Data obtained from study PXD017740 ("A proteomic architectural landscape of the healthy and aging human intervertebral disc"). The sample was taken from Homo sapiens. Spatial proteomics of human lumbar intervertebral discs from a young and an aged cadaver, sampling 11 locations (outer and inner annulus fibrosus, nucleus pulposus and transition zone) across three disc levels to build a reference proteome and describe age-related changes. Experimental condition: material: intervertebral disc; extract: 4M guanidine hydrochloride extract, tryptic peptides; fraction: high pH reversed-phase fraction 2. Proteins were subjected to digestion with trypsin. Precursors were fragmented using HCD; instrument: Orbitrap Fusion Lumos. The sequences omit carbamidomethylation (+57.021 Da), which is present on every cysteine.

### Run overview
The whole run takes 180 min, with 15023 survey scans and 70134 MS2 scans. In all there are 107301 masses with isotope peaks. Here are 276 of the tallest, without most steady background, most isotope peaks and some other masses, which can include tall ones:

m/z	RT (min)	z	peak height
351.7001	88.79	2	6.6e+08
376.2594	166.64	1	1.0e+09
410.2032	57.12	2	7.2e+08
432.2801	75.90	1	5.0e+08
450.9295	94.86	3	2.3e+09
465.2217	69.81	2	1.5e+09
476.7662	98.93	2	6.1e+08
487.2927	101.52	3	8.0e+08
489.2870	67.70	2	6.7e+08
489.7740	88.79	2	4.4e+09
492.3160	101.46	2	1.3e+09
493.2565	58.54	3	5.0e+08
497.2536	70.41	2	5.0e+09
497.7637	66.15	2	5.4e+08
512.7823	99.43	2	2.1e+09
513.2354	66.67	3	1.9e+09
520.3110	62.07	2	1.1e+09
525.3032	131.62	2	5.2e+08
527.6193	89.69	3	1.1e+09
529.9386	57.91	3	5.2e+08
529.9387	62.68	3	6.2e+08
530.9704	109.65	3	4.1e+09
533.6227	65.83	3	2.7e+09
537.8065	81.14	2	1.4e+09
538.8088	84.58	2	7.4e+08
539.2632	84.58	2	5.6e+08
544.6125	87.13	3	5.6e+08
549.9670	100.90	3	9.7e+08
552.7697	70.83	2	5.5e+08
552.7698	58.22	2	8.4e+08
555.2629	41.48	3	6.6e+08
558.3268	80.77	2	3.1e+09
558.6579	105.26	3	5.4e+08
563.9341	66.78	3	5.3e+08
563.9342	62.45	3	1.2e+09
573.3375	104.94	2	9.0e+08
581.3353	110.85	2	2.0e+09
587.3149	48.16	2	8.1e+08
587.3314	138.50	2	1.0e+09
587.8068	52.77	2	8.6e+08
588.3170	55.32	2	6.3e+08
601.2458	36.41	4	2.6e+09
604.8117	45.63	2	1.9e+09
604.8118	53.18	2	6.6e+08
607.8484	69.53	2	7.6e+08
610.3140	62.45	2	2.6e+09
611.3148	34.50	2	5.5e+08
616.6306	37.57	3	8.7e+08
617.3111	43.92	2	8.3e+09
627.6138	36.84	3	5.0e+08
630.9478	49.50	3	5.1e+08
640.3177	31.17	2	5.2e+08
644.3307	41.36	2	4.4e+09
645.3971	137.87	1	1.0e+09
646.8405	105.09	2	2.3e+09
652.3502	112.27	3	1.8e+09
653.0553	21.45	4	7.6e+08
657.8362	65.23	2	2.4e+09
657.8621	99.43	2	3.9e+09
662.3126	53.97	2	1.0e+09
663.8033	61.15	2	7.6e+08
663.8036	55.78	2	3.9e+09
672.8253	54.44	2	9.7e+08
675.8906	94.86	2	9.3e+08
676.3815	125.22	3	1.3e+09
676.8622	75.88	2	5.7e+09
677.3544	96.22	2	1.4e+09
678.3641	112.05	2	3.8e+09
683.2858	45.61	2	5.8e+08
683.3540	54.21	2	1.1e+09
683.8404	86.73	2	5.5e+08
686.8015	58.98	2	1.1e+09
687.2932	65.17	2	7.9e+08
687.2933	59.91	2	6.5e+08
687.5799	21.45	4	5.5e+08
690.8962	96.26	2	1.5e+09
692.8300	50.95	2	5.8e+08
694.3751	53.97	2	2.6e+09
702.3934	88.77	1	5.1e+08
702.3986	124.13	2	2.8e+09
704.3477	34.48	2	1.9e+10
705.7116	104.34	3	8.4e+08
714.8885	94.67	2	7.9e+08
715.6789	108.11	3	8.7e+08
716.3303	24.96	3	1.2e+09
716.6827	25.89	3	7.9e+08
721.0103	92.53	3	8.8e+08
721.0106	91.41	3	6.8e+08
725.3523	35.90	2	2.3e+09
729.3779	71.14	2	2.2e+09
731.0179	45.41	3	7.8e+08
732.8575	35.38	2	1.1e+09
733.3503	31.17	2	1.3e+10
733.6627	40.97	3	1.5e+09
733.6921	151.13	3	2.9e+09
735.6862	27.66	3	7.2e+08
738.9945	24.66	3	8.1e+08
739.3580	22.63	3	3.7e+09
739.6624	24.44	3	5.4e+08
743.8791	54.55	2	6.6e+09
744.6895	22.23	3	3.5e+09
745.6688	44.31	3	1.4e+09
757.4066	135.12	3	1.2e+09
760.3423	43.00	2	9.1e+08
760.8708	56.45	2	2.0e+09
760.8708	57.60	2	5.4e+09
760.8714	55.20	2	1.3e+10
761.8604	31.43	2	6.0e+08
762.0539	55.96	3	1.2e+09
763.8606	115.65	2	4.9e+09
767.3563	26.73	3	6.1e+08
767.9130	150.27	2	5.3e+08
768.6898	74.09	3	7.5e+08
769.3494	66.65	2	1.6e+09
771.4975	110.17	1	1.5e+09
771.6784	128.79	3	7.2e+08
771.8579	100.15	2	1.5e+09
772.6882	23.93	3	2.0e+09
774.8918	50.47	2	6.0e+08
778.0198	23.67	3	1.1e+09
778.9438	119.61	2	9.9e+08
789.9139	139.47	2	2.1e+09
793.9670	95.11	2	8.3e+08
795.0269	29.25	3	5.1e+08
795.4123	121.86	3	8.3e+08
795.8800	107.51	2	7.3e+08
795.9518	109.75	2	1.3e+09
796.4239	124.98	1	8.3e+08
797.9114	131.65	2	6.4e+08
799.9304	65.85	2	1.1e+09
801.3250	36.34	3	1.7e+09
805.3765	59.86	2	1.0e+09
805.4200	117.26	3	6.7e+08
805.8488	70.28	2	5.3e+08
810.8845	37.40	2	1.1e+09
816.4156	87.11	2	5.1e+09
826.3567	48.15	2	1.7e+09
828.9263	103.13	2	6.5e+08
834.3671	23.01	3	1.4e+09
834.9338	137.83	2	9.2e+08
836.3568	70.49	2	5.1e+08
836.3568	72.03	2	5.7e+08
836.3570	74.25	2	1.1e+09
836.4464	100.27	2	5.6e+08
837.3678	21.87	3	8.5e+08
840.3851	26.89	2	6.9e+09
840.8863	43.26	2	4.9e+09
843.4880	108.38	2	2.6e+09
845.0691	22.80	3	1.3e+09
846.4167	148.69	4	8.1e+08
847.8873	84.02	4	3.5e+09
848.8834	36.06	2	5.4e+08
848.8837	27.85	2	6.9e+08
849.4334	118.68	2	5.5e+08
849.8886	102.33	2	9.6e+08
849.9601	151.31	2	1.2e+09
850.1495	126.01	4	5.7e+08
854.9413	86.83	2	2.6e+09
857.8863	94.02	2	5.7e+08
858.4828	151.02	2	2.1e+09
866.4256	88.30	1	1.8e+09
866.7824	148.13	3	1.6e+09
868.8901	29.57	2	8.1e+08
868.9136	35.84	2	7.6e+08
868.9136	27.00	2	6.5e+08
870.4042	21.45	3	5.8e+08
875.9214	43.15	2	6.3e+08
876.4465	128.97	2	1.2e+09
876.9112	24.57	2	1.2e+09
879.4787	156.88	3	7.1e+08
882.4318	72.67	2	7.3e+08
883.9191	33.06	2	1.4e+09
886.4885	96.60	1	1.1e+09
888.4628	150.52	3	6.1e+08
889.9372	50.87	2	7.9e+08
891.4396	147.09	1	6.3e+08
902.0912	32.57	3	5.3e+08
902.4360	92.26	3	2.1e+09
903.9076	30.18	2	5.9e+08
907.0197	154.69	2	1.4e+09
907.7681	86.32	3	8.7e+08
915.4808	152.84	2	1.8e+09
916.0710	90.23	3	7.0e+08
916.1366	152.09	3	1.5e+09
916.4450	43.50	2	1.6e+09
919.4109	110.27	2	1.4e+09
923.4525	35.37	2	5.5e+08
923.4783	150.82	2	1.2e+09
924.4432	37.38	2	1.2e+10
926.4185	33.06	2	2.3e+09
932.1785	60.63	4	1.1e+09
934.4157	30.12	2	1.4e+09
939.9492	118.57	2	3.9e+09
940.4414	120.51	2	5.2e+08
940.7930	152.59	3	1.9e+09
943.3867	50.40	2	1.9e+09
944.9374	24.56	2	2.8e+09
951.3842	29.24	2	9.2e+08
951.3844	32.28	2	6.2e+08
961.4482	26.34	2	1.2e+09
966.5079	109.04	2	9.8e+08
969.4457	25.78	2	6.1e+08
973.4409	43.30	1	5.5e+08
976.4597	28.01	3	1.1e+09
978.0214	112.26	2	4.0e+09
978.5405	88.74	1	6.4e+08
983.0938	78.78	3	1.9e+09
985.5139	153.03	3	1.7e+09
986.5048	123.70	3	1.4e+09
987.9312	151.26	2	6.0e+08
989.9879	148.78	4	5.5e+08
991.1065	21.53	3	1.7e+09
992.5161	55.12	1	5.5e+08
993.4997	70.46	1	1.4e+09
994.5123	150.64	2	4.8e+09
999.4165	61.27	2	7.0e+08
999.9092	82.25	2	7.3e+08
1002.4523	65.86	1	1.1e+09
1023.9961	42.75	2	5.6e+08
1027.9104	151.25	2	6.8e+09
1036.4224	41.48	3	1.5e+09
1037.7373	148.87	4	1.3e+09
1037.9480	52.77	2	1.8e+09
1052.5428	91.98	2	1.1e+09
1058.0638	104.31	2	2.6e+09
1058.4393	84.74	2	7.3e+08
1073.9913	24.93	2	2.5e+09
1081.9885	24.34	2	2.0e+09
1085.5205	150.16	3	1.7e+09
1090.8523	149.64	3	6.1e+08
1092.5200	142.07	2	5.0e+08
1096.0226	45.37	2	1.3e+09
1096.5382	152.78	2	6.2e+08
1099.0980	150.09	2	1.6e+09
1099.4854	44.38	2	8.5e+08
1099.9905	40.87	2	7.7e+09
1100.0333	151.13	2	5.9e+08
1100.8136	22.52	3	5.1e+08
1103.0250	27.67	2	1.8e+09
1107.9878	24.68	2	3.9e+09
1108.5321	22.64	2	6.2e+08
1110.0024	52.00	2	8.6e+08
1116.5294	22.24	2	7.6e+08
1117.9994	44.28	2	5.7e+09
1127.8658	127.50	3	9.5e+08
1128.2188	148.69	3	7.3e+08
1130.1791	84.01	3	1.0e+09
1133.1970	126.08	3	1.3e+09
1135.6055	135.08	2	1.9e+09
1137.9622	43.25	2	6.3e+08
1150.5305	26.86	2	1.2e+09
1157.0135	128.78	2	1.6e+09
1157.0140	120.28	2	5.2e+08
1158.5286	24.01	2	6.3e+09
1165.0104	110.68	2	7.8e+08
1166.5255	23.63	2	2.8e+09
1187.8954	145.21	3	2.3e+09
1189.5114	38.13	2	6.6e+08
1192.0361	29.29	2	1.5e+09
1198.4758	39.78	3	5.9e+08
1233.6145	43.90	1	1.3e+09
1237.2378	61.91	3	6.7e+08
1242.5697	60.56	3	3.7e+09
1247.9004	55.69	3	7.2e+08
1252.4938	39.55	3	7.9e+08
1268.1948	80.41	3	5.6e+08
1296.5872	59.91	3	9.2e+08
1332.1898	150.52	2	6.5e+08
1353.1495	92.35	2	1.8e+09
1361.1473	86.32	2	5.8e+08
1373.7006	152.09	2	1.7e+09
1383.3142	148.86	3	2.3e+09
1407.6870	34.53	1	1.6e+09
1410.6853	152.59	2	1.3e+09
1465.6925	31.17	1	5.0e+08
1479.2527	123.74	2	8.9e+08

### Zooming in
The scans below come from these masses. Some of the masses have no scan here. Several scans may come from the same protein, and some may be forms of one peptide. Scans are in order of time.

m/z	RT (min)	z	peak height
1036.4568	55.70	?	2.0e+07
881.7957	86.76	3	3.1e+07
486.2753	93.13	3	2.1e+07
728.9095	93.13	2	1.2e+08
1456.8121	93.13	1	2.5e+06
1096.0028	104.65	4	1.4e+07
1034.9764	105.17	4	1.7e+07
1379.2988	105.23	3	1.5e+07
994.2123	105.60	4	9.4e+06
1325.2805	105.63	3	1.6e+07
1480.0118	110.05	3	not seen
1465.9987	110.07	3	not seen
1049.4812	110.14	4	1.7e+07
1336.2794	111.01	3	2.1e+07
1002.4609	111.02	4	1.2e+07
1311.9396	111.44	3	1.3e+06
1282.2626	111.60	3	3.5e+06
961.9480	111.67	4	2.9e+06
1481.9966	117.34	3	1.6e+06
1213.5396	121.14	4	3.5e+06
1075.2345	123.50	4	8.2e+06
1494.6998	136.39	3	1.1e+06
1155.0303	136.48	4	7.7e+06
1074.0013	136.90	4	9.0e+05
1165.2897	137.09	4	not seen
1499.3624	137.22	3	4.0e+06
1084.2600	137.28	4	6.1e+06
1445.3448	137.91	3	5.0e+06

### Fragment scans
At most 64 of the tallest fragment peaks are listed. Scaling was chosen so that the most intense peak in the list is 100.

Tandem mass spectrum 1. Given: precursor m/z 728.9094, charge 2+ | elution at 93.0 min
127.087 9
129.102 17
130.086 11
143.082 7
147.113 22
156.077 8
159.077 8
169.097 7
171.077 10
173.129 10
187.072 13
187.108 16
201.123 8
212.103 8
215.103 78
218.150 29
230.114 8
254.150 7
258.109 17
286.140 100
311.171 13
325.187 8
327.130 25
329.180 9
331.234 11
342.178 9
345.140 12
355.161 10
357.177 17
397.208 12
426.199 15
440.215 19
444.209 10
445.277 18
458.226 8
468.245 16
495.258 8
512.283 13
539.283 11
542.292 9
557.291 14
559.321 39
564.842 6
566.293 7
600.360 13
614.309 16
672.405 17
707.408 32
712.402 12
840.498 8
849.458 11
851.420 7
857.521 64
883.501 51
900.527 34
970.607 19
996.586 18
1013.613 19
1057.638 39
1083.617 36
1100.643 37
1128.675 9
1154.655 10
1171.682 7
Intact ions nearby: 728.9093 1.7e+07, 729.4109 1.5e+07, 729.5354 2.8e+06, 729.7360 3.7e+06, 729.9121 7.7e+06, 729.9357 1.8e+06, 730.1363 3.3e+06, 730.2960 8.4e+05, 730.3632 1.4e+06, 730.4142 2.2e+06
Candidate sequences:
1. VDAASLK[+43.0058]GLNNLAK (good, 90%)
Interpreted peaks:
* 129.10 = y1-18
* 130.09 = y1-17
* 143.08 = int AA
* 147.11 = y1
* 159.08 = int AS
* 187.07 = int DA
* 187.11 = a2
* 201.12 = y2-17
* 212.10 = int AAS-18
* 215.10 = b2
* 218.15 = y2
* 230.11 = int AAS
* 258.11 = int DAA
* 286.14 = b3
* 329.18 = a4
* 331.23 = y3
* 342.18 = int LNN
* 345.14 = int DAAS
* 357.18 = b4
* 426.20 = b5-18
* 444.21 = b5
* 445.28 = y4
* 539.28 = b6-18
* 542.29 = y5-17
* 557.29 = b6
* 559.32 = y5
* 672.41 = y6
* 712.40 = y7-17
* 883.50 = y8-17
* 900.53 = y8
* 996.59 = y9-17
* 1013.61 = y9
* 1083.62 = y10-17
* 1100.64 = y10
* 1154.66 = y11-17
* 1171.68 = y11

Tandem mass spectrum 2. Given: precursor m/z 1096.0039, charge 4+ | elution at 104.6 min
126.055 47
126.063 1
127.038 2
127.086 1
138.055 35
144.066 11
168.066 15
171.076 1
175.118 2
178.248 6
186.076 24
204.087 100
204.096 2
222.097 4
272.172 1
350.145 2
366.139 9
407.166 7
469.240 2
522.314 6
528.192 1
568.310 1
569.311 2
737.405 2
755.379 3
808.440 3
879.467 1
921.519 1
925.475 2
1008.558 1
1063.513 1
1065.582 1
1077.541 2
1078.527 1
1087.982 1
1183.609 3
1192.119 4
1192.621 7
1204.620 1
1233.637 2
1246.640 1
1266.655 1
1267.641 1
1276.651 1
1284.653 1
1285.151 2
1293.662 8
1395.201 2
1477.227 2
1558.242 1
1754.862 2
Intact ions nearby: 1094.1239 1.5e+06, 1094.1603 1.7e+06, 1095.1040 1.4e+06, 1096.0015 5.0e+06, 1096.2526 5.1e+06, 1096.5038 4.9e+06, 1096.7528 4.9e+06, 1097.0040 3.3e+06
Candidate sequences:
1. LGLSFNSISAVDNGSLANTPHLR plus an N-glycan near 1997 Da; its composition is open, taking the precursor as the M+1 isotope peak (good, 90%)
Interpreted peaks:
* 138.06 = ox HexNAc fragment
* 144.07 = ox HexNAc fragment
* 168.07 = ox HexNAc-2H2O
* 175.12 = y1
* 186.08 = ox HexNAc-H2O
* 204.09 = ox HexNAc
* 366.14 = ox HexHexNAc
* 522.31 = y4
* 528.19 = ox Hex2HexNAc
* 737.41 = y6
* 808.44 = y7
* 921.52 = y8
* 1008.56 = y9
* 1065.58 = y10
* 1192.12 = Y0^2+
* 1192.62 = Y0^2+ M+1
* 1204.62 = b12
* 1276.65 = y12-18
* 1293.66 = Y1^2+
* 1395.20 = Y2^2+

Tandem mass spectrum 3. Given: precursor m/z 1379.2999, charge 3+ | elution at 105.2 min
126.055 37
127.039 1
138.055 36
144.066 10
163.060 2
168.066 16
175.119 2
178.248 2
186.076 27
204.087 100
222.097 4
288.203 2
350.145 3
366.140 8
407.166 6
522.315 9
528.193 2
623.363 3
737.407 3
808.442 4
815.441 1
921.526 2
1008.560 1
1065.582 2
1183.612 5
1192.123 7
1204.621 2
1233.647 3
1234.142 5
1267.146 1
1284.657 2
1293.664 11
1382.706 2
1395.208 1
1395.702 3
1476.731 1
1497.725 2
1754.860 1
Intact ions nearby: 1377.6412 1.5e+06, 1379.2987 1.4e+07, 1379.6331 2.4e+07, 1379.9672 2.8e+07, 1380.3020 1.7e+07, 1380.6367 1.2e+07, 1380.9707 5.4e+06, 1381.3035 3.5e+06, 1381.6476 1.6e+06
Candidate sequences:
1. LGLSFNSISAVDNGSLANTPHLR with an N-glycan of about 1753 Da, composition not settled (good, 90%)
Interpreted peaks:
* 138.06 = ox HexNAc fragment
* 144.07 = ox HexNAc fragment
* 168.07 = ox HexNAc-2H2O
* 175.12 = y1
* 186.08 = ox HexNAc-H2O
* 204.09 = ox HexNAc
* 288.20 = y2
* 366.14 = ox HexHexNAc
* 522.32 = y4
* 528.19 = ox Hex2HexNAc
* 623.36 = y5
* 737.41 = y6
* 808.44 = y7
* 921.53 = y8
* 1008.56 = y9
* 1065.58 = y10
* 1192.12 = Y0^2+
* 1204.62 = b12
* 1293.66 = Y1^2+
* 1395.21 = Y2^2+
* 1395.70 = Y2^2+ M+1

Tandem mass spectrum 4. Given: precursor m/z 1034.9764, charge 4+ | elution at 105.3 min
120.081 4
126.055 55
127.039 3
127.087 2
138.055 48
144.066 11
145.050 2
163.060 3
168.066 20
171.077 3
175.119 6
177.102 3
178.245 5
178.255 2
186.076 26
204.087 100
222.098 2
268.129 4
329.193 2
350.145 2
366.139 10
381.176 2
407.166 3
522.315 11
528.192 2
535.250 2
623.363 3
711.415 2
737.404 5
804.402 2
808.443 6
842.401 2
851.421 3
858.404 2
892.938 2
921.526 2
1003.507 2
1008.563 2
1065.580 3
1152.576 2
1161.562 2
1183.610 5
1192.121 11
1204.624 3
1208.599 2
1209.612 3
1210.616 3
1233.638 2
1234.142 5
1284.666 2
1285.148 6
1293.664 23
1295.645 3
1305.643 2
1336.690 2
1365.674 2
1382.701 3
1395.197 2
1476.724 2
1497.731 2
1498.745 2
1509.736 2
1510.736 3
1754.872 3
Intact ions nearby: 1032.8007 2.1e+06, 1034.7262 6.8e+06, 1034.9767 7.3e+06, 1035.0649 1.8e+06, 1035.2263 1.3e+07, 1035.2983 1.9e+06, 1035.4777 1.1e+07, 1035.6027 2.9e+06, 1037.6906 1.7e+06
Candidate sequences:
1. LGLSFNSISAVDNGSLANTPHLR plus an N-glycan near 1753 Da; its composition is open, taking the precursor as the M+1 isotope peak (good, 90%)
Interpreted peaks:
* 120.08 = immonium F
* 138.06 = ox HexNAc fragment
* 144.07 = ox HexNAc fragment
* 168.07 = ox HexNAc-2H2O
* 175.12 = y1
* 186.08 = ox HexNAc-H2O
* 204.09 = ox HexNAc
* 366.14 = ox HexHexNAc
* 522.32 = y4
* 528.19 = ox Hex2HexNAc
* 623.36 = y5
* 737.40 = y6
* 808.44 = y7
* 921.53 = y8
* 1008.56 = y9
* 1065.58 = y10
* 1192.12 = Y0^2+
* 1204.62 = b12
* 1293.66 = Y1^2+
* 1395.20 = Y2^2+

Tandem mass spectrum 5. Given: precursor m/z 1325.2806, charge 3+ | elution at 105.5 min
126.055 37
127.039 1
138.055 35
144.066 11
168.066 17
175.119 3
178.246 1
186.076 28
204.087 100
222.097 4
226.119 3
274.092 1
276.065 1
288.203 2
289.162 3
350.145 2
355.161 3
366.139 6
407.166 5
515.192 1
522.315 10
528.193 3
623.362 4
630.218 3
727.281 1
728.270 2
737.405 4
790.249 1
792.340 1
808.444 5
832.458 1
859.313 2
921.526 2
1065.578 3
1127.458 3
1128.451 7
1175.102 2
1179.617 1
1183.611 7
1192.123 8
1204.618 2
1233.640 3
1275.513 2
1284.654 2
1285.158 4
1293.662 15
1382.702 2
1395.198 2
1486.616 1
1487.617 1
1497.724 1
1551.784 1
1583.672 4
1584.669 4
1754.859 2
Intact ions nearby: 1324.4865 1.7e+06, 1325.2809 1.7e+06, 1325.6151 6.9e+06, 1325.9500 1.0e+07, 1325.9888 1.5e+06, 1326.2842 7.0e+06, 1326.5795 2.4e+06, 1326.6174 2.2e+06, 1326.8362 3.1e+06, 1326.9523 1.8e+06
Candidate sequences:
1. LGLSFNSISAVDNGSLANTPHLR plus an N-glycan near 1591 Da; its composition is open (good, 90%)
Interpreted peaks:
* 138.06 = ox HexNAc fragment
* 144.07 = ox HexNAc fragment
* 168.07 = ox HexNAc-2H2O
* 175.12 = y1
* 186.08 = ox HexNAc-H2O
* 204.09 = ox HexNAc
* 288.20 = y2
* 366.14 = ox HexHexNAc
* 522.32 = y4
* 528.19 = ox Hex2HexNAc
* 623.36 = y5
* 737.41 = y6
* 808.44 = y7
* 832.46 = b8
* 921.53 = y8
* 1065.58 = y10
* 1179.62 = y11
* 1192.12 = Y0^2+
* 1204.62 = b12
* 1293.66 = Y1^2+
* 1395.20 = Y2^2+
* 1551.78 = y15

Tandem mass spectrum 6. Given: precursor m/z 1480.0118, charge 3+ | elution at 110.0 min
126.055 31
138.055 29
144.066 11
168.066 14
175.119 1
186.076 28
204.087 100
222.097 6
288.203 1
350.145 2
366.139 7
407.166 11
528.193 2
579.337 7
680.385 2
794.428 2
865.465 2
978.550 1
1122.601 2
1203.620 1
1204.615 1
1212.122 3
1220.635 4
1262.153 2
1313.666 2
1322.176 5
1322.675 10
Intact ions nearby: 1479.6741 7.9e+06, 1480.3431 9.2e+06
Candidate sequences: no peptide assigned

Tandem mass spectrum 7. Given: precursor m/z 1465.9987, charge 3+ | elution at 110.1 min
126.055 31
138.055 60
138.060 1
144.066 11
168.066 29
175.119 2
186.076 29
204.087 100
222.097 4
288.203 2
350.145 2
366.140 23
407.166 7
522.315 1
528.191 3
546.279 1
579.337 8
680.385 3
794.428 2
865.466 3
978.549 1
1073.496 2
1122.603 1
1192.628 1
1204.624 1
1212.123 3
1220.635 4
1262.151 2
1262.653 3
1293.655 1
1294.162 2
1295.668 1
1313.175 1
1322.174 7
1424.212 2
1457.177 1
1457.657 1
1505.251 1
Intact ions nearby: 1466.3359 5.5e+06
Candidate sequences: none found

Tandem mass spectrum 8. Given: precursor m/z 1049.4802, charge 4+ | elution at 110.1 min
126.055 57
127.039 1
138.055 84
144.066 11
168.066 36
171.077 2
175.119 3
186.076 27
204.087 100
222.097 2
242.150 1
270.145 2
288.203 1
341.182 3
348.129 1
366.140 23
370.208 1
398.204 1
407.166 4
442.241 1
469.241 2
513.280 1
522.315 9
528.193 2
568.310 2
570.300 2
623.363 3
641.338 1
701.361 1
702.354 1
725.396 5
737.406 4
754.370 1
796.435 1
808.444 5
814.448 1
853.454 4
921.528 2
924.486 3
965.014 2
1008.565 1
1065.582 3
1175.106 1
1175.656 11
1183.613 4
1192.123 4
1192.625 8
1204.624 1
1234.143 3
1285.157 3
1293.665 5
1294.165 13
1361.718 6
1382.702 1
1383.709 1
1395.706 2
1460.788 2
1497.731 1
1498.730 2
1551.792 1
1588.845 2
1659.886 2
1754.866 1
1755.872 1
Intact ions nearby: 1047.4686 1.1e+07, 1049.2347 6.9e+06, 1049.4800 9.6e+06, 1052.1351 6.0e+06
Candidate sequences:
1. LGLSFNSISAVDNGSLANTPHLR, glycosylated (about 1810 Da of glycan, composition uncertain), taking the precursor as the M+2 isotope peak (good, 90%)
Interpreted peaks:
* 138.06 = ox HexNAc fragment
* 144.07 = ox HexNAc fragment
* 168.07 = ox HexNAc-2H2O
* 175.12 = y1
* 186.08 = ox HexNAc-H2O
* 204.09 = ox HexNAc
* 288.20 = y2
* 366.14 = ox HexHexNAc
* 522.32 = y4
* 528.19 = ox Hex2HexNAc
* 623.36 = y5
* 701.36 = b7-18
* 702.35 = b7-17
* 737.41 = y6
* 808.44 = y7
* 814.45 = b8-18
* 921.53 = y8
* 1008.57 = y9
* 1065.58 = y10
* 1192.12 = Y0^2+
* 1192.63 = Y0^2+ M+1
* 1204.62 = b12
* 1293.67 = Y1^2+
* 1294.17 = Y1^2+ M+1
* 1551.79 = y15

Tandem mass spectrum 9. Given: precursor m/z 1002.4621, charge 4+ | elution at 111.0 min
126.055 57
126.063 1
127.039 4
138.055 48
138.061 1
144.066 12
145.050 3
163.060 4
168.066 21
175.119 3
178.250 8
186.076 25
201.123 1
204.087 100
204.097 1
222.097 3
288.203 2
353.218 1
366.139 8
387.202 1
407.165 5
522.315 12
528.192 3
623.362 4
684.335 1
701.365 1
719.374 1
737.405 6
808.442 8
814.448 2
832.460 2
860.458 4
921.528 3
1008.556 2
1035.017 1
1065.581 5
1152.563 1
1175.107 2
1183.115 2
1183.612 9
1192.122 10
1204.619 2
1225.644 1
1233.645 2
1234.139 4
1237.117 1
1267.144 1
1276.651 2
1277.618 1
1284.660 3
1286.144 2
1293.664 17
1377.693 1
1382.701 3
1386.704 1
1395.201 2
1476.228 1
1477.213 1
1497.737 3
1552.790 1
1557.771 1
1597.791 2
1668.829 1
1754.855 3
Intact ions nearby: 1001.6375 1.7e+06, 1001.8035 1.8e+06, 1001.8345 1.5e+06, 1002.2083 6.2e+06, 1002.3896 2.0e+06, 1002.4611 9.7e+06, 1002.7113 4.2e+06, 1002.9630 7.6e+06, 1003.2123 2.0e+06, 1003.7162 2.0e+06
Candidate sequences:
1. LGLSFNSISAVDN[+1622.5816]GSLANTPHLR selected as M+1 (good, 90%)
Interpreted peaks:
* 138.06 = ox HexNAc fragment
* 144.07 = ox HexNAc fragment
* 168.07 = ox HexNAc-2H2O
* 175.12 = y1
* 186.08 = ox HexNAc-H2O
* 201.12 = int LS
* 204.09 = ox HexNAc
* 288.20 = y2
* 353.22 = b4-18
* 366.14 = ox HexHexNAc
* 522.32 = y4
* 528.19 = ox Hex2HexNAc
* 623.36 = y5
* 701.37 = b7-18
* 719.37 = b7
* 737.41 = y6
* 808.44 = y7
* 814.45 = b8-18
* 832.46 = b8
* 921.53 = y8
* 1008.56 = y9
* 1065.58 = y10
* 1192.12 = Y0^2+
* 1204.62 = b12
* 1277.62 = y12-17
* 1293.66 = Y1^2+
* 1395.20 = Y2^2+
* 1476.23 = Y3^2+

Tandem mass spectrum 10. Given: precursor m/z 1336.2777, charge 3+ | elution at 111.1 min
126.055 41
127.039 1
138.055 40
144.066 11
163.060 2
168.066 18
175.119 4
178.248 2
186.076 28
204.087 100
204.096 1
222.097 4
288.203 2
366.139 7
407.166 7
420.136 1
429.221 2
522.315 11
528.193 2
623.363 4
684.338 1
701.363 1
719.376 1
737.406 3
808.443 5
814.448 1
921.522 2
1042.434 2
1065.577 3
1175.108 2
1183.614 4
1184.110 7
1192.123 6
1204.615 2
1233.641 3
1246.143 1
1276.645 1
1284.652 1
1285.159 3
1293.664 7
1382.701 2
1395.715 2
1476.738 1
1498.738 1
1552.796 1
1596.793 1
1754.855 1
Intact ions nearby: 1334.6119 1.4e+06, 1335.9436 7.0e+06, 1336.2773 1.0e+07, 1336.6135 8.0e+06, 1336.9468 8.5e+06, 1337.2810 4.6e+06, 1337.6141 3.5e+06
Candidate sequences:
1. LGLSFNSISAVDN[+1622.5816]GSLANTPHLR selected as M+1 (good, 90%)
Interpreted peaks:
* 138.06 = ox HexNAc fragment
* 144.07 = ox HexNAc fragment
* 168.07 = ox HexNAc-2H2O
* 175.12 = y1
* 186.08 = ox HexNAc-H2O
* 204.09 = ox HexNAc
* 288.20 = y2
* 366.14 = ox HexHexNAc
* 522.32 = y4
* 528.19 = ox Hex2HexNAc
* 623.36 = y5
* 701.36 = b7-18
* 719.38 = b7
* 737.41 = y6
* 808.44 = y7
* 814.45 = b8-18
* 921.52 = y8
* 1065.58 = y10
* 1192.12 = Y0^2+
* 1204.62 = b12
* 1276.65 = y12-18
* 1293.66 = Y1^2+

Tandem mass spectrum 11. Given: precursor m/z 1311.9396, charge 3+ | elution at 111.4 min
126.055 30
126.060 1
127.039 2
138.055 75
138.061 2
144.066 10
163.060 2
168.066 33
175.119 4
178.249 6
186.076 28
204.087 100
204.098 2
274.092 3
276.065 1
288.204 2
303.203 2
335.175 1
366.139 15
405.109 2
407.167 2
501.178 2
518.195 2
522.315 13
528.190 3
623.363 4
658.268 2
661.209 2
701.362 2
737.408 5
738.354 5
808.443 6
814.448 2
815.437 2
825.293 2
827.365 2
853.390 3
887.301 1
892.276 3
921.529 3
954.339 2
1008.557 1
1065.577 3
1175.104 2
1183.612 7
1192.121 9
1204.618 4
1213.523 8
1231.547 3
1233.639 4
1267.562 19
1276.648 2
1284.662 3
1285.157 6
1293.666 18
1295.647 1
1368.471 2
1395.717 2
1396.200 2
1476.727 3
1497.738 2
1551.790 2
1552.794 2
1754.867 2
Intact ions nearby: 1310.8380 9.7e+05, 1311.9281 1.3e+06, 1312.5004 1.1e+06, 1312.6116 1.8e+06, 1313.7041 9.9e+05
Candidate sequences:
1. LGLSFNSISAVDN[+1548.5448]GSLANTPHLR selected as M+2 (good, 90%)
Interpreted peaks:
* 138.06 = ox HexNAc fragment
* 144.07 = ox HexNAc fragment
* 168.07 = ox HexNAc-2H2O
* 175.12 = y1
* 186.08 = ox HexNAc-H2O
* 204.09 = ox HexNAc
* 274.09 = ox NeuAc-H2O
* 288.20 = y2
* 366.14 = ox HexHexNAc
* 522.32 = y4
* 528.19 = ox Hex2HexNAc
* 623.36 = y5
* 701.36 = b7-18
* 737.41 = y6
* 808.44 = y7
* 814.45 = b8-18
* 815.44 = b8-17
* 921.53 = y8
* 1008.56 = y9
* 1065.58 = y10
* 1192.12 = Y0^2+
* 1204.62 = b12
* 1276.65 = y12-18
* 1293.67 = Y1^2+
* 1551.79 = y15
* 1552.79 = y15 M+1

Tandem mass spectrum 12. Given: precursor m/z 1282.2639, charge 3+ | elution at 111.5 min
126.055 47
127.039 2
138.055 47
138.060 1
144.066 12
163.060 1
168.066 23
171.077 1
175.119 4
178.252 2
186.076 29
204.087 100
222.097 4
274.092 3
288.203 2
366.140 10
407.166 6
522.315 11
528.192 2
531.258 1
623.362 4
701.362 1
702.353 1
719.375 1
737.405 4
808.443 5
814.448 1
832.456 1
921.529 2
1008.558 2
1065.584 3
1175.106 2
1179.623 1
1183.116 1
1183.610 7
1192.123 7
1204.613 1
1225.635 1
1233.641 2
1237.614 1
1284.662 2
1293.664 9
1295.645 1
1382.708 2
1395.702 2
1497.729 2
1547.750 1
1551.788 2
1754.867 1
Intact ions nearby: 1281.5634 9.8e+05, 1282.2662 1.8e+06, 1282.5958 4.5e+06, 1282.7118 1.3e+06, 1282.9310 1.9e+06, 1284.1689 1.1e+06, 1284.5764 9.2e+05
Candidate sequences:
1. LGLSFNSISAVDN[+1460.5288]GSLANTPHLR selected as M+1 (good, 90%)
Interpreted peaks:
* 138.06 = ox HexNAc fragment
* 144.07 = ox HexNAc fragment
* 168.07 = ox HexNAc-2H2O
* 175.12 = y1
* 186.08 = ox HexNAc-H2O
* 204.09 = ox HexNAc
* 288.20 = y2
* 366.14 = ox HexHexNAc
* 522.32 = y4
* 528.19 = ox Hex2HexNAc
* 623.36 = y5
* 701.36 = b7-18
* 719.38 = b7
* 737.41 = y6
* 808.44 = y7
* 814.45 = b8-18
* 832.46 = b8
* 921.53 = y8
* 1008.56 = y9
* 1065.58 = y10
* 1179.62 = y11
* 1192.12 = Y0^2+
* 1204.61 = b12
* 1293.66 = Y1^2+
* 1551.79 = y15

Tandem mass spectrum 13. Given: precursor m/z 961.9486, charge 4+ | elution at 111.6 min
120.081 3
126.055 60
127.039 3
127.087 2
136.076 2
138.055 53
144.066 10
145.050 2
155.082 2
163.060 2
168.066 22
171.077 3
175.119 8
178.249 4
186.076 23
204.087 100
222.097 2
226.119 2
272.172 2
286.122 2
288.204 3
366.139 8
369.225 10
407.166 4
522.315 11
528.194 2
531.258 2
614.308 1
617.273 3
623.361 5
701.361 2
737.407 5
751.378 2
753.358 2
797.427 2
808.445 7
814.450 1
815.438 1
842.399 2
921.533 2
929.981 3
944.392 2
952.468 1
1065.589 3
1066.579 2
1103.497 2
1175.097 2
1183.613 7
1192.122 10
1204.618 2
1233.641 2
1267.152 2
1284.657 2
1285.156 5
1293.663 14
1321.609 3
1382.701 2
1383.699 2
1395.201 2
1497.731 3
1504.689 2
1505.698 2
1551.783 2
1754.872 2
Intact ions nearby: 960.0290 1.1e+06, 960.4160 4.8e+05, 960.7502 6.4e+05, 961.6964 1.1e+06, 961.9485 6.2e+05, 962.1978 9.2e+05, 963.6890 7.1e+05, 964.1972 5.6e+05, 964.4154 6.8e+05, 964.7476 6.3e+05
Candidate sequences:
1. LGLSFNSISAVDN[+1460.5288]GSLANTPHLR selected as M+1 (good, 90%)
Interpreted peaks:
* 120.08 = immonium F
* 138.06 = ox HexNAc fragment
* 144.07 = ox HexNAc fragment
* 168.07 = ox HexNAc-2H2O
* 175.12 = y1
* 186.08 = ox HexNAc-H2O
* 204.09 = ox HexNAc
* 288.20 = y2
* 366.14 = ox HexHexNAc
* 522.32 = y4
* 528.19 = ox Hex2HexNAc
* 623.36 = y5
* 701.36 = b7-18
* 737.41 = y6
* 808.45 = y7
* 814.45 = b8-18
* 815.44 = b8-17
* 921.53 = y8
* 1065.59 = y10
* 1192.12 = Y0^2+
* 1204.62 = b12
* 1293.66 = Y1^2+
* 1395.20 = Y2^2+
* 1551.78 = y15

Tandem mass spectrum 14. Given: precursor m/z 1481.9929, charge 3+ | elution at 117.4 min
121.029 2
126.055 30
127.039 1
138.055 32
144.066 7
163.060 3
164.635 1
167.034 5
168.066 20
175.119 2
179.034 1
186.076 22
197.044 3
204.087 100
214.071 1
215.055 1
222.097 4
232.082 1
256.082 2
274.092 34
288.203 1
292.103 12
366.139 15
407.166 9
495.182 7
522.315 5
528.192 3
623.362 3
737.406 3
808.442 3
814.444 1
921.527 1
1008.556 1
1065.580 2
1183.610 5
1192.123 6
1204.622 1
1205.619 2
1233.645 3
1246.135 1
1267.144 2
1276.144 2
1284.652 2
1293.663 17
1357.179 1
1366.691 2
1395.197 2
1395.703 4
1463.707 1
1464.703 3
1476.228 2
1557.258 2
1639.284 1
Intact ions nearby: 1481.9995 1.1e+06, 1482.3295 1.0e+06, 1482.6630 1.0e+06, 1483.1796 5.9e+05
Candidate sequences:
1. LGLSFNSISAVDN[+2059.7349]GSLANTPHLR selected as M+1 (good, 90%)
Interpreted peaks:
* 138.06 = ox HexNAc fragment
* 144.07 = ox HexNAc fragment
* 168.07 = ox HexNAc-2H2O
* 175.12 = y1
* 186.08 = ox HexNAc-H2O
* 204.09 = ox HexNAc
* 274.09 = ox NeuAc-H2O
* 288.20 = y2
* 292.10 = ox NeuAc
* 366.14 = ox HexHexNAc
* 522.32 = y4
* 528.19 = ox Hex2HexNAc
* 623.36 = y5
* 737.41 = y6
* 808.44 = y7
* 814.44 = b8-18
* 921.53 = y8
* 1008.56 = y9
* 1065.58 = y10
* 1192.12 = Y0^2+
* 1204.62 = b12
* 1205.62 = b12 M+1
* 1293.66 = Y1^2+
* 1366.69 = Y1+Fuc^2+
* 1395.20 = Y2^2+
* 1395.70 = Y2^2+ M+1
* 1476.23 = Y3^2+
* 1557.26 = Y4^2+

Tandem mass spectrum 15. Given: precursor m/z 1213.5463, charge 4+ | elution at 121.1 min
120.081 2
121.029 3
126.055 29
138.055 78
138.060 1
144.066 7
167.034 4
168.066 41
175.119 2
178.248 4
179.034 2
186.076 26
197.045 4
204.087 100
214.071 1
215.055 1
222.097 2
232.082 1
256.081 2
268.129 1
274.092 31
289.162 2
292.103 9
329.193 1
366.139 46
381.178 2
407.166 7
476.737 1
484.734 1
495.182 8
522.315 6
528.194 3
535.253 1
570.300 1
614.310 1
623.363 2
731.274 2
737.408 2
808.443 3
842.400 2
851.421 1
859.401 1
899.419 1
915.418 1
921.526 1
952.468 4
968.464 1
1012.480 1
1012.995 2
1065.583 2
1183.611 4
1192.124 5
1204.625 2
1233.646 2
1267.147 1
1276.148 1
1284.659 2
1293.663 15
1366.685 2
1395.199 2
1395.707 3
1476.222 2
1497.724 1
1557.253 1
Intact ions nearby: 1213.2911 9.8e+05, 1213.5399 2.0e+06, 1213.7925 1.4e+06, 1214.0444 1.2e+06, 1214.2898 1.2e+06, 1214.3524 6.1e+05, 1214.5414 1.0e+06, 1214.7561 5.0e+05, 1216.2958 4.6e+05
Candidate sequences:
1. LGLSFNSISAVDN[+2465.8937]GSLANTPHLR selected as M+2 (good, 90%)
Interpreted peaks:
* 120.08 = immonium F
* 138.06 = ox HexNAc fragment
* 144.07 = ox HexNAc fragment
* 168.07 = ox HexNAc-2H2O
* 175.12 = y1
* 186.08 = ox HexNAc-H2O
* 204.09 = ox HexNAc
* 274.09 = ox NeuAc-H2O
* 292.10 = ox NeuAc
* 366.14 = ox HexHexNAc
* 522.32 = y4
* 528.19 = ox Hex2HexNAc
* 623.36 = y5
* 737.41 = y6
* 808.44 = y7
* 921.53 = y8
* 1065.58 = y10
* 1192.12 = Y0^2+
* 1204.63 = b12
* 1293.66 = Y1^2+
* 1366.69 = Y1+Fuc^2+
* 1395.20 = Y2^2+
* 1395.71 = Y2^2+ M+1
* 1476.22 = Y3^2+
* 1557.25 = Y4^2+

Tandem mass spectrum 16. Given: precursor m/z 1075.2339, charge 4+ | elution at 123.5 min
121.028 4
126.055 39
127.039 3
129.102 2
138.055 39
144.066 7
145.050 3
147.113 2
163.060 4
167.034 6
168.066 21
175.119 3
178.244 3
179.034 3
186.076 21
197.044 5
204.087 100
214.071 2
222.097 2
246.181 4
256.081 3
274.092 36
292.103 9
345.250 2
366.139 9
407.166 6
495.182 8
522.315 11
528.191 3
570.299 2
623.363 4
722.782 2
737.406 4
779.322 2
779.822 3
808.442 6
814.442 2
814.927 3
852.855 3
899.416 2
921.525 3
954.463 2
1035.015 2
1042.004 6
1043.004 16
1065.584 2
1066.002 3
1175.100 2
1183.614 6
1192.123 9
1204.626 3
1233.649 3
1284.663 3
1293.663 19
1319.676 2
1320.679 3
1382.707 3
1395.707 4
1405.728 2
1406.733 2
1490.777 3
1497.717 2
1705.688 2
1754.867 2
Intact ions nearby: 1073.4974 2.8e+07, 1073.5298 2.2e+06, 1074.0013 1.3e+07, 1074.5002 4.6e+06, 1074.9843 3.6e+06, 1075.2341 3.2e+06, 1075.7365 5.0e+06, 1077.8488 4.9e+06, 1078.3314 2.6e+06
Candidate sequences:
1. LGLSFNSISAVDN[+1913.6770]GSLANTPHLR selected as M+1 (good, 90%)
Interpreted peaks:
* 138.06 = ox HexNAc fragment
* 144.07 = ox HexNAc fragment
* 168.07 = ox HexNAc-2H2O
* 175.12 = y1
* 186.08 = ox HexNAc-H2O
* 204.09 = ox HexNAc
* 274.09 = ox NeuAc-H2O
* 292.10 = ox NeuAc
* 366.14 = ox HexHexNAc
* 522.32 = y4
* 528.19 = ox Hex2HexNAc
* 623.36 = y5
* 737.41 = y6
* 808.44 = y7
* 814.44 = b8-18
* 921.53 = y8
* 1065.58 = y10
* 1192.12 = Y0^2+
* 1204.63 = b12
* 1293.66 = Y1^2+

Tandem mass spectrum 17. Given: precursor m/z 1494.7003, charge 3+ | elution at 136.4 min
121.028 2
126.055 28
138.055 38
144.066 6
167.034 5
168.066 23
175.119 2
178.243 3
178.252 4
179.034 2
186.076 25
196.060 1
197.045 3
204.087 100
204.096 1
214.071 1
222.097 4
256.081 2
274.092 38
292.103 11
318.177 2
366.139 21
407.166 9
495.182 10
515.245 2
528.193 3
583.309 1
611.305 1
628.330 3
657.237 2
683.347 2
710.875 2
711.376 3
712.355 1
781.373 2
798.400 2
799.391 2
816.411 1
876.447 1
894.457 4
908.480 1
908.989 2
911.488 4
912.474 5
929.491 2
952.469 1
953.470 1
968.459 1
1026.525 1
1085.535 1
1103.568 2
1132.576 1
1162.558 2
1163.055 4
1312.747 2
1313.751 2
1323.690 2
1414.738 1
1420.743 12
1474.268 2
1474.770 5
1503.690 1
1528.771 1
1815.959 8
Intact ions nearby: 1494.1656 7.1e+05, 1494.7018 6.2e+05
Candidate sequences: no confident match

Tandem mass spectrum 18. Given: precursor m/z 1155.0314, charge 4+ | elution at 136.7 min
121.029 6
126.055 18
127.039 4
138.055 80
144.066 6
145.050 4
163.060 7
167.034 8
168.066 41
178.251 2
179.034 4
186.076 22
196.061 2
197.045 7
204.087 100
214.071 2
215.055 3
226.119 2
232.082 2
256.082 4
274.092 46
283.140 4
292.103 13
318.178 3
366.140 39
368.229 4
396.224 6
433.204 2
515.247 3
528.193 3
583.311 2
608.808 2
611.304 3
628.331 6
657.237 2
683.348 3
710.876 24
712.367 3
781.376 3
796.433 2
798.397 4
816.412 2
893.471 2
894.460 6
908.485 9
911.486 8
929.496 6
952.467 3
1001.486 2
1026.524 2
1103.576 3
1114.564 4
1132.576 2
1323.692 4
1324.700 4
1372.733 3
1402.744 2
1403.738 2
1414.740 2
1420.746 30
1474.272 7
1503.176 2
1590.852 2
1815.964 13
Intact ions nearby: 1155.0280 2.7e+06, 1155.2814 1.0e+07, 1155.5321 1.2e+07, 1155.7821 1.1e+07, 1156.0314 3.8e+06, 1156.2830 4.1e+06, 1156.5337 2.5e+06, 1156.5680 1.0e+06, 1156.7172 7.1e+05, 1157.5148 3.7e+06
Candidate sequences:
1. IADTN[+1872.6505]ITSIPQGLPPSLTELHLDGNK (good, 90%)
Interpreted peaks:
* 138.06 = ox HexNAc fragment
* 144.07 = ox HexNAc fragment
* 168.07 = ox HexNAc-2H2O
* 186.08 = ox HexNAc-H2O
* 204.09 = ox HexNAc
* 226.12 = int PQ
* 274.09 = ox NeuAc-H2O
* 283.14 = int PQG
* 292.10 = ox NeuAc
* 318.18 = y3
* 366.14 = ox HexHexNAc
* 396.22 = int IPQG
* 433.20 = y4
* 515.25 = b5
* 528.19 = ox Hex2HexNAc
* 611.30 = b6-17
* 628.33 = b6
* 657.24 = ox HexHexNAcNeuAc
* 683.35 = y6
* 710.88 = y13^2+
* 796.43 = y7
* 798.40 = b8-18
* 816.41 = b8
* 908.49 = y17^2+
* 911.49 = b9-18
* 929.50 = b9
* 1026.52 = y9
* 1323.69 = y12
* 1324.70 = y12 M+1
* 1372.73 = Y0^2+
* 1402.74 = y13-18
* 1403.74 = y13-18 M+1
* 1420.75 = y13
* 1474.27 = Y1^2+
* 1590.85 = y15
* 1815.96 = y17

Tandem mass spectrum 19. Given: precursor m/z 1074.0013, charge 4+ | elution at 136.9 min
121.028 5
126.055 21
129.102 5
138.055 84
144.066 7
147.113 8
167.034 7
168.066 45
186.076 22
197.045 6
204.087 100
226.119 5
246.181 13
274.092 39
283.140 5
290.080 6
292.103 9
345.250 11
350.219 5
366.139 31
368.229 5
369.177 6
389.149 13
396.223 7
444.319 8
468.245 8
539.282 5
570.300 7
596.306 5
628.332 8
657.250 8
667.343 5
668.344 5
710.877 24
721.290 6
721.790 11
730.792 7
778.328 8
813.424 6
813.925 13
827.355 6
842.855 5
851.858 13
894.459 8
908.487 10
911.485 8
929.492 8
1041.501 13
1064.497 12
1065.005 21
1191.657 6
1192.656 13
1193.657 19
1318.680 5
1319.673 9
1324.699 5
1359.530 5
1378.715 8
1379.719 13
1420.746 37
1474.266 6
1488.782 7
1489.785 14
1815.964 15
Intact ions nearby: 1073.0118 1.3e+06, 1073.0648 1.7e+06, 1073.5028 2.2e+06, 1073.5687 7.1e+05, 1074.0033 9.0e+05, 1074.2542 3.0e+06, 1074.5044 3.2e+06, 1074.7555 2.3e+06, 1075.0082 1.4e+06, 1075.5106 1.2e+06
Candidate sequences: not identified

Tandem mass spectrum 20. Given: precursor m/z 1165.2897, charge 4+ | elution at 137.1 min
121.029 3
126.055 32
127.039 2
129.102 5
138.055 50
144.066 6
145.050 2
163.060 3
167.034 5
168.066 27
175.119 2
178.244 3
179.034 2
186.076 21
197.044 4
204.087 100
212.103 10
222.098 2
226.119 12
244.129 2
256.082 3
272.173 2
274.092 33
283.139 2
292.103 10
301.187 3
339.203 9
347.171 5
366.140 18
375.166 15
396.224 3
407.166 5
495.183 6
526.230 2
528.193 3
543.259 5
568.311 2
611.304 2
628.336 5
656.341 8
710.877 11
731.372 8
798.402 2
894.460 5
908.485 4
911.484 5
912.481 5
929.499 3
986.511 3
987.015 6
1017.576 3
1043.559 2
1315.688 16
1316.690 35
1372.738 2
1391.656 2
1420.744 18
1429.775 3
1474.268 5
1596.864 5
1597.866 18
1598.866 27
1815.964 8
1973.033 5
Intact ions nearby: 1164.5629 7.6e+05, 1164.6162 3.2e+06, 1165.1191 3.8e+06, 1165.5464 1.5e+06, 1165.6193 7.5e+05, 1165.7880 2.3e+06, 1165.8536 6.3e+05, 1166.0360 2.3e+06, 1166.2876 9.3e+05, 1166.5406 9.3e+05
Candidate sequences: unassigned

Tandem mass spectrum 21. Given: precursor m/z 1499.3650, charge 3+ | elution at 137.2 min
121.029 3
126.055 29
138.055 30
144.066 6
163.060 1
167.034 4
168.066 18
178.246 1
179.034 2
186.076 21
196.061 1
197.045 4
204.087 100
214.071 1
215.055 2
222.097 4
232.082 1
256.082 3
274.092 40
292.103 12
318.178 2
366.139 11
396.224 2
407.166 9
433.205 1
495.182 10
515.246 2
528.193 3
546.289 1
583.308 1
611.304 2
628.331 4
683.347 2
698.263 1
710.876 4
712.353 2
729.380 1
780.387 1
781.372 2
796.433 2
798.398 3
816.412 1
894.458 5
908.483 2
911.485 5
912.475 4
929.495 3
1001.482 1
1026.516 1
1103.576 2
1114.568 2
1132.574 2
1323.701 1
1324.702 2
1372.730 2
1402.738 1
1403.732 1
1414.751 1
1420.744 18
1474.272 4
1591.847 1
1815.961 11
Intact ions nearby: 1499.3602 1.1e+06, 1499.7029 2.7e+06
Candidate sequences:
1. IADTN[+1751.6242]ITSIPQGLPPSLTELHLDGNK (good, 90%)
Interpreted peaks:
* 138.06 = ox HexNAc fragment
* 144.07 = ox HexNAc fragment
* 168.07 = ox HexNAc-2H2O
* 186.08 = ox HexNAc-H2O
* 204.09 = ox HexNAc
* 274.09 = ox NeuAc-H2O
* 292.10 = ox NeuAc
* 318.18 = y3
* 366.14 = ox HexHexNAc
* 396.22 = int IPQG
* 433.21 = y4
* 515.25 = b5
* 528.19 = ox Hex2HexNAc
* 546.29 = y5
* 611.30 = b6-17
* 628.33 = b6
* 683.35 = y6
* 710.88 = y13^2+
* 712.35 = b7-17
* 729.38 = b7
* 796.43 = y7
* 798.40 = b8-18
* 816.41 = b8
* 908.48 = y17^2+
* 911.49 = b9-18
* 912.48 = b9-17
* 929.50 = b9
* 1026.52 = y9
* 1323.70 = y12
* 1324.70 = b13
* 1372.73 = Y0^2+
* 1402.74 = y13-18
* 1403.73 = y13-18 M+1
* 1420.74 = y13
* 1474.27 = Y1^2+
* 1815.96 = y17

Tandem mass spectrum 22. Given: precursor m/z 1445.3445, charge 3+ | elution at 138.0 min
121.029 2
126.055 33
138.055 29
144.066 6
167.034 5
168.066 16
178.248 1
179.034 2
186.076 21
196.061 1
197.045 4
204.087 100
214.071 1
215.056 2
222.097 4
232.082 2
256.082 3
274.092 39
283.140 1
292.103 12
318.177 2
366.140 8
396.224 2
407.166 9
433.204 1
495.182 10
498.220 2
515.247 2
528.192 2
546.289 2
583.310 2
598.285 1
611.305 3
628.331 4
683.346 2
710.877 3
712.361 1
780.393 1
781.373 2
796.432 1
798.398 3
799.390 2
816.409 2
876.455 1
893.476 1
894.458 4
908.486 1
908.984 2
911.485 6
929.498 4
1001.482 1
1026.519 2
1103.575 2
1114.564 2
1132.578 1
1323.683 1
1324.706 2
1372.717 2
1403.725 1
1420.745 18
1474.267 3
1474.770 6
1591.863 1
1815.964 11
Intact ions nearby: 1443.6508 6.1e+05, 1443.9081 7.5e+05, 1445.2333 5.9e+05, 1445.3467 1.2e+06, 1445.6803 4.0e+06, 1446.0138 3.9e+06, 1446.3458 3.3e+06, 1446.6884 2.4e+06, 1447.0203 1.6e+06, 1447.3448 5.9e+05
Candidate sequences:
1. IADTN[+1589.5714]ITSIPQGLPPSLTELHLDGNK (good, 90%)
Interpreted peaks:
* 138.06 = ox HexNAc fragment
* 144.07 = ox HexNAc fragment
* 168.07 = ox HexNAc-2H2O
* 186.08 = ox HexNAc-H2O
* 204.09 = ox HexNAc
* 274.09 = ox NeuAc-H2O
* 283.14 = int PQG
* 292.10 = ox NeuAc
* 318.18 = y3
* 366.14 = ox HexHexNAc
* 396.22 = int IPQG
* 433.20 = y4
* 498.22 = b5-17
* 515.25 = b5
* 528.19 = ox Hex2HexNAc
* 546.29 = y5
* 611.31 = b6-17
* 628.33 = b6
* 683.35 = y6
* 710.88 = y13^2+
* 796.43 = y7
* 798.40 = b8-18
* 799.39 = b8-17
* 816.41 = b8
* 908.49 = y17^2+
* 908.98 = y17^2+ M+1
* 911.49 = b9-18
* 929.50 = b9
* 1026.52 = y9
* 1323.68 = y12
* 1324.71 = b13
* 1372.72 = Y0^2+
* 1420.75 = y13
* 1474.27 = Y1^2+
* 1474.77 = Y1^2+ M+1
* 1815.96 = y17

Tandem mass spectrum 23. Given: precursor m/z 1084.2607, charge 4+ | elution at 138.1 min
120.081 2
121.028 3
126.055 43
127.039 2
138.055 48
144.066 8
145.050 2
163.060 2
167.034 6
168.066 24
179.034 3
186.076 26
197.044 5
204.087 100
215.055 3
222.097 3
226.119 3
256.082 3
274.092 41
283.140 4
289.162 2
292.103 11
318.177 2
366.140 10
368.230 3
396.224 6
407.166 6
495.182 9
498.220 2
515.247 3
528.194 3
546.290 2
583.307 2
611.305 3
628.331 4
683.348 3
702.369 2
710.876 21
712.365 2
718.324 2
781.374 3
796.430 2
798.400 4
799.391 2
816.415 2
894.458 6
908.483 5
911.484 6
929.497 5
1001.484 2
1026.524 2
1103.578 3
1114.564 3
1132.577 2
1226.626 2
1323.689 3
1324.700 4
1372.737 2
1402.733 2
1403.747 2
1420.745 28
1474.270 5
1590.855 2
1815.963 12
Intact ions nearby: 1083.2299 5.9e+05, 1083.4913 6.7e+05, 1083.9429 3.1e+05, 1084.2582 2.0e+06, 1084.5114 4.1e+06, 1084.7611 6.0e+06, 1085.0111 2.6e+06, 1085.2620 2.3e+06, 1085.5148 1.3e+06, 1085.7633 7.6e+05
Candidate sequences:
1. IADTN[+1589.5714]ITSIPQGLPPSLTELHLDGNK (good, 90%)
Interpreted peaks:
* 138.06 = ox HexNAc fragment
* 144.07 = ox HexNAc fragment
* 168.07 = ox HexNAc-2H2O
* 186.08 = ox HexNAc-H2O
* 204.09 = ox HexNAc
* 226.12 = int PQ
* 274.09 = ox NeuAc-H2O
* 283.14 = int PQG
* 292.10 = ox NeuAc
* 318.18 = y3
* 366.14 = ox HexHexNAc
* 396.22 = int IPQG
* 498.22 = b5-17
* 515.25 = b5
* 528.19 = ox Hex2HexNAc
* 546.29 = y5
* 611.31 = b6-17
* 628.33 = b6
* 683.35 = y6
* 702.37 = y13-17^2+
* 710.88 = y13^2+
* 796.43 = y7
* 798.40 = b8-18
* 799.39 = b8-17
* 816.42 = b8
* 908.48 = y17^2+
* 911.48 = b9-18
* 929.50 = b9
* 1026.52 = y9
* 1323.69 = y12
* 1324.70 = b13
* 1372.74 = Y0^2+
* 1402.73 = y13-18
* 1403.75 = b14-18
* 1420.75 = y13
* 1474.27 = Y1^2+
* 1590.86 = y15
* 1815.96 = y17

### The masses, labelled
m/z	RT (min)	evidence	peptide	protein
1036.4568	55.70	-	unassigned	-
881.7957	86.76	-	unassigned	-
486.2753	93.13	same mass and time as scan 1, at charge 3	VDAASLK[+43.0058]GLNNLAK	DCN
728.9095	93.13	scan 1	VDAASLK[+43.0058]GLNNLAK	DCN
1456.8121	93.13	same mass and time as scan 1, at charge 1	VDAASLK[+43.0058]GLNNLAK	DCN
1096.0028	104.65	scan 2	LGLSFNSISAVDNGSLANTPHLR carrying about 1997 Da of N-glycan of unsettled composition, taking the precursor as the M+1 isotope peak	DCN
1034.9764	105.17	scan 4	LGLSFNSISAVDNGSLANTPHLR carrying about 1753 Da of N-glycan of unsettled composition, taking the precursor as the M+1 isotope peak	DCN
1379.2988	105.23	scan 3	LGLSFNSISAVDNGSLANTPHLR, glycosylated (about 1753 Da of glycan, composition uncertain)	DCN
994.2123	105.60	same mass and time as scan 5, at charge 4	LGLSFNSISAVDNGSLANTPHLR, glycosylated (about 1591 Da of glycan, composition uncertain)	DCN
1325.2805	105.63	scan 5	LGLSFNSISAVDNGSLANTPHLR plus an N-glycan near 1591 Da; its composition is open	DCN
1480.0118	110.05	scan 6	unassigned	-
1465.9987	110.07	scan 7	unassigned	-
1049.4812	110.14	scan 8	LGLSFNSISAVDNGSLANTPHLR plus an N-glycan near 1810 Da; its composition is open, taking the precursor as the M+2 isotope peak	DCN
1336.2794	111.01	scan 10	LGLSFNSISAVDN[+1622.5816]GSLANTPHLR selected as M+1	DCN
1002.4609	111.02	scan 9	LGLSFNSISAVDN[+1622.5816]GSLANTPHLR selected as M+1	DCN
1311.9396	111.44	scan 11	LGLSFNSISAVDN[+1548.5448]GSLANTPHLR selected as M+2	DCN
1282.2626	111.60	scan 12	LGLSFNSISAVDN[+1460.5288]GSLANTPHLR selected as M+1	DCN
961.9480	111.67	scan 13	LGLSFNSISAVDN[+1460.5288]GSLANTPHLR selected as M+1	DCN
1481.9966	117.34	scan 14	LGLSFNSISAVDN[+2059.7349]GSLANTPHLR selected as M+1	DCN
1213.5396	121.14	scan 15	LGLSFNSISAVDN[+2465.8937]GSLANTPHLR selected as M+2	DCN
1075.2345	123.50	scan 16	LGLSFNSISAVDN[+1913.6770]GSLANTPHLR selected as M+1	DCN
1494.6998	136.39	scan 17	unassigned	-
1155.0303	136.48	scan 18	IADTN[+1872.6505]ITSIPQGLPPSLTELHLDGNK	DCN
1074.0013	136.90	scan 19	unassigned	-
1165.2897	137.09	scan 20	unassigned	-
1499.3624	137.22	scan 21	IADTN[+1751.6242]ITSIPQGLPPSLTELHLDGNK	DCN
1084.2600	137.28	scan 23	IADTN[+1589.5714]ITSIPQGLPPSLTELHLDGNK	DCN
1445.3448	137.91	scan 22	IADTN[+1589.5714]ITSIPQGLPPSLTELHLDGNK	DCN

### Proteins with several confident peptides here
- Scans 1, 2, 3, 4, 5, 8, 9, 10, 11, 12, 13, 14, 15, 16, 18, 21, 22 and 23: 3 peptides of Decorin (DCN, P07585). These scans cover residues 207-232 and 236-272 of its 359 residues.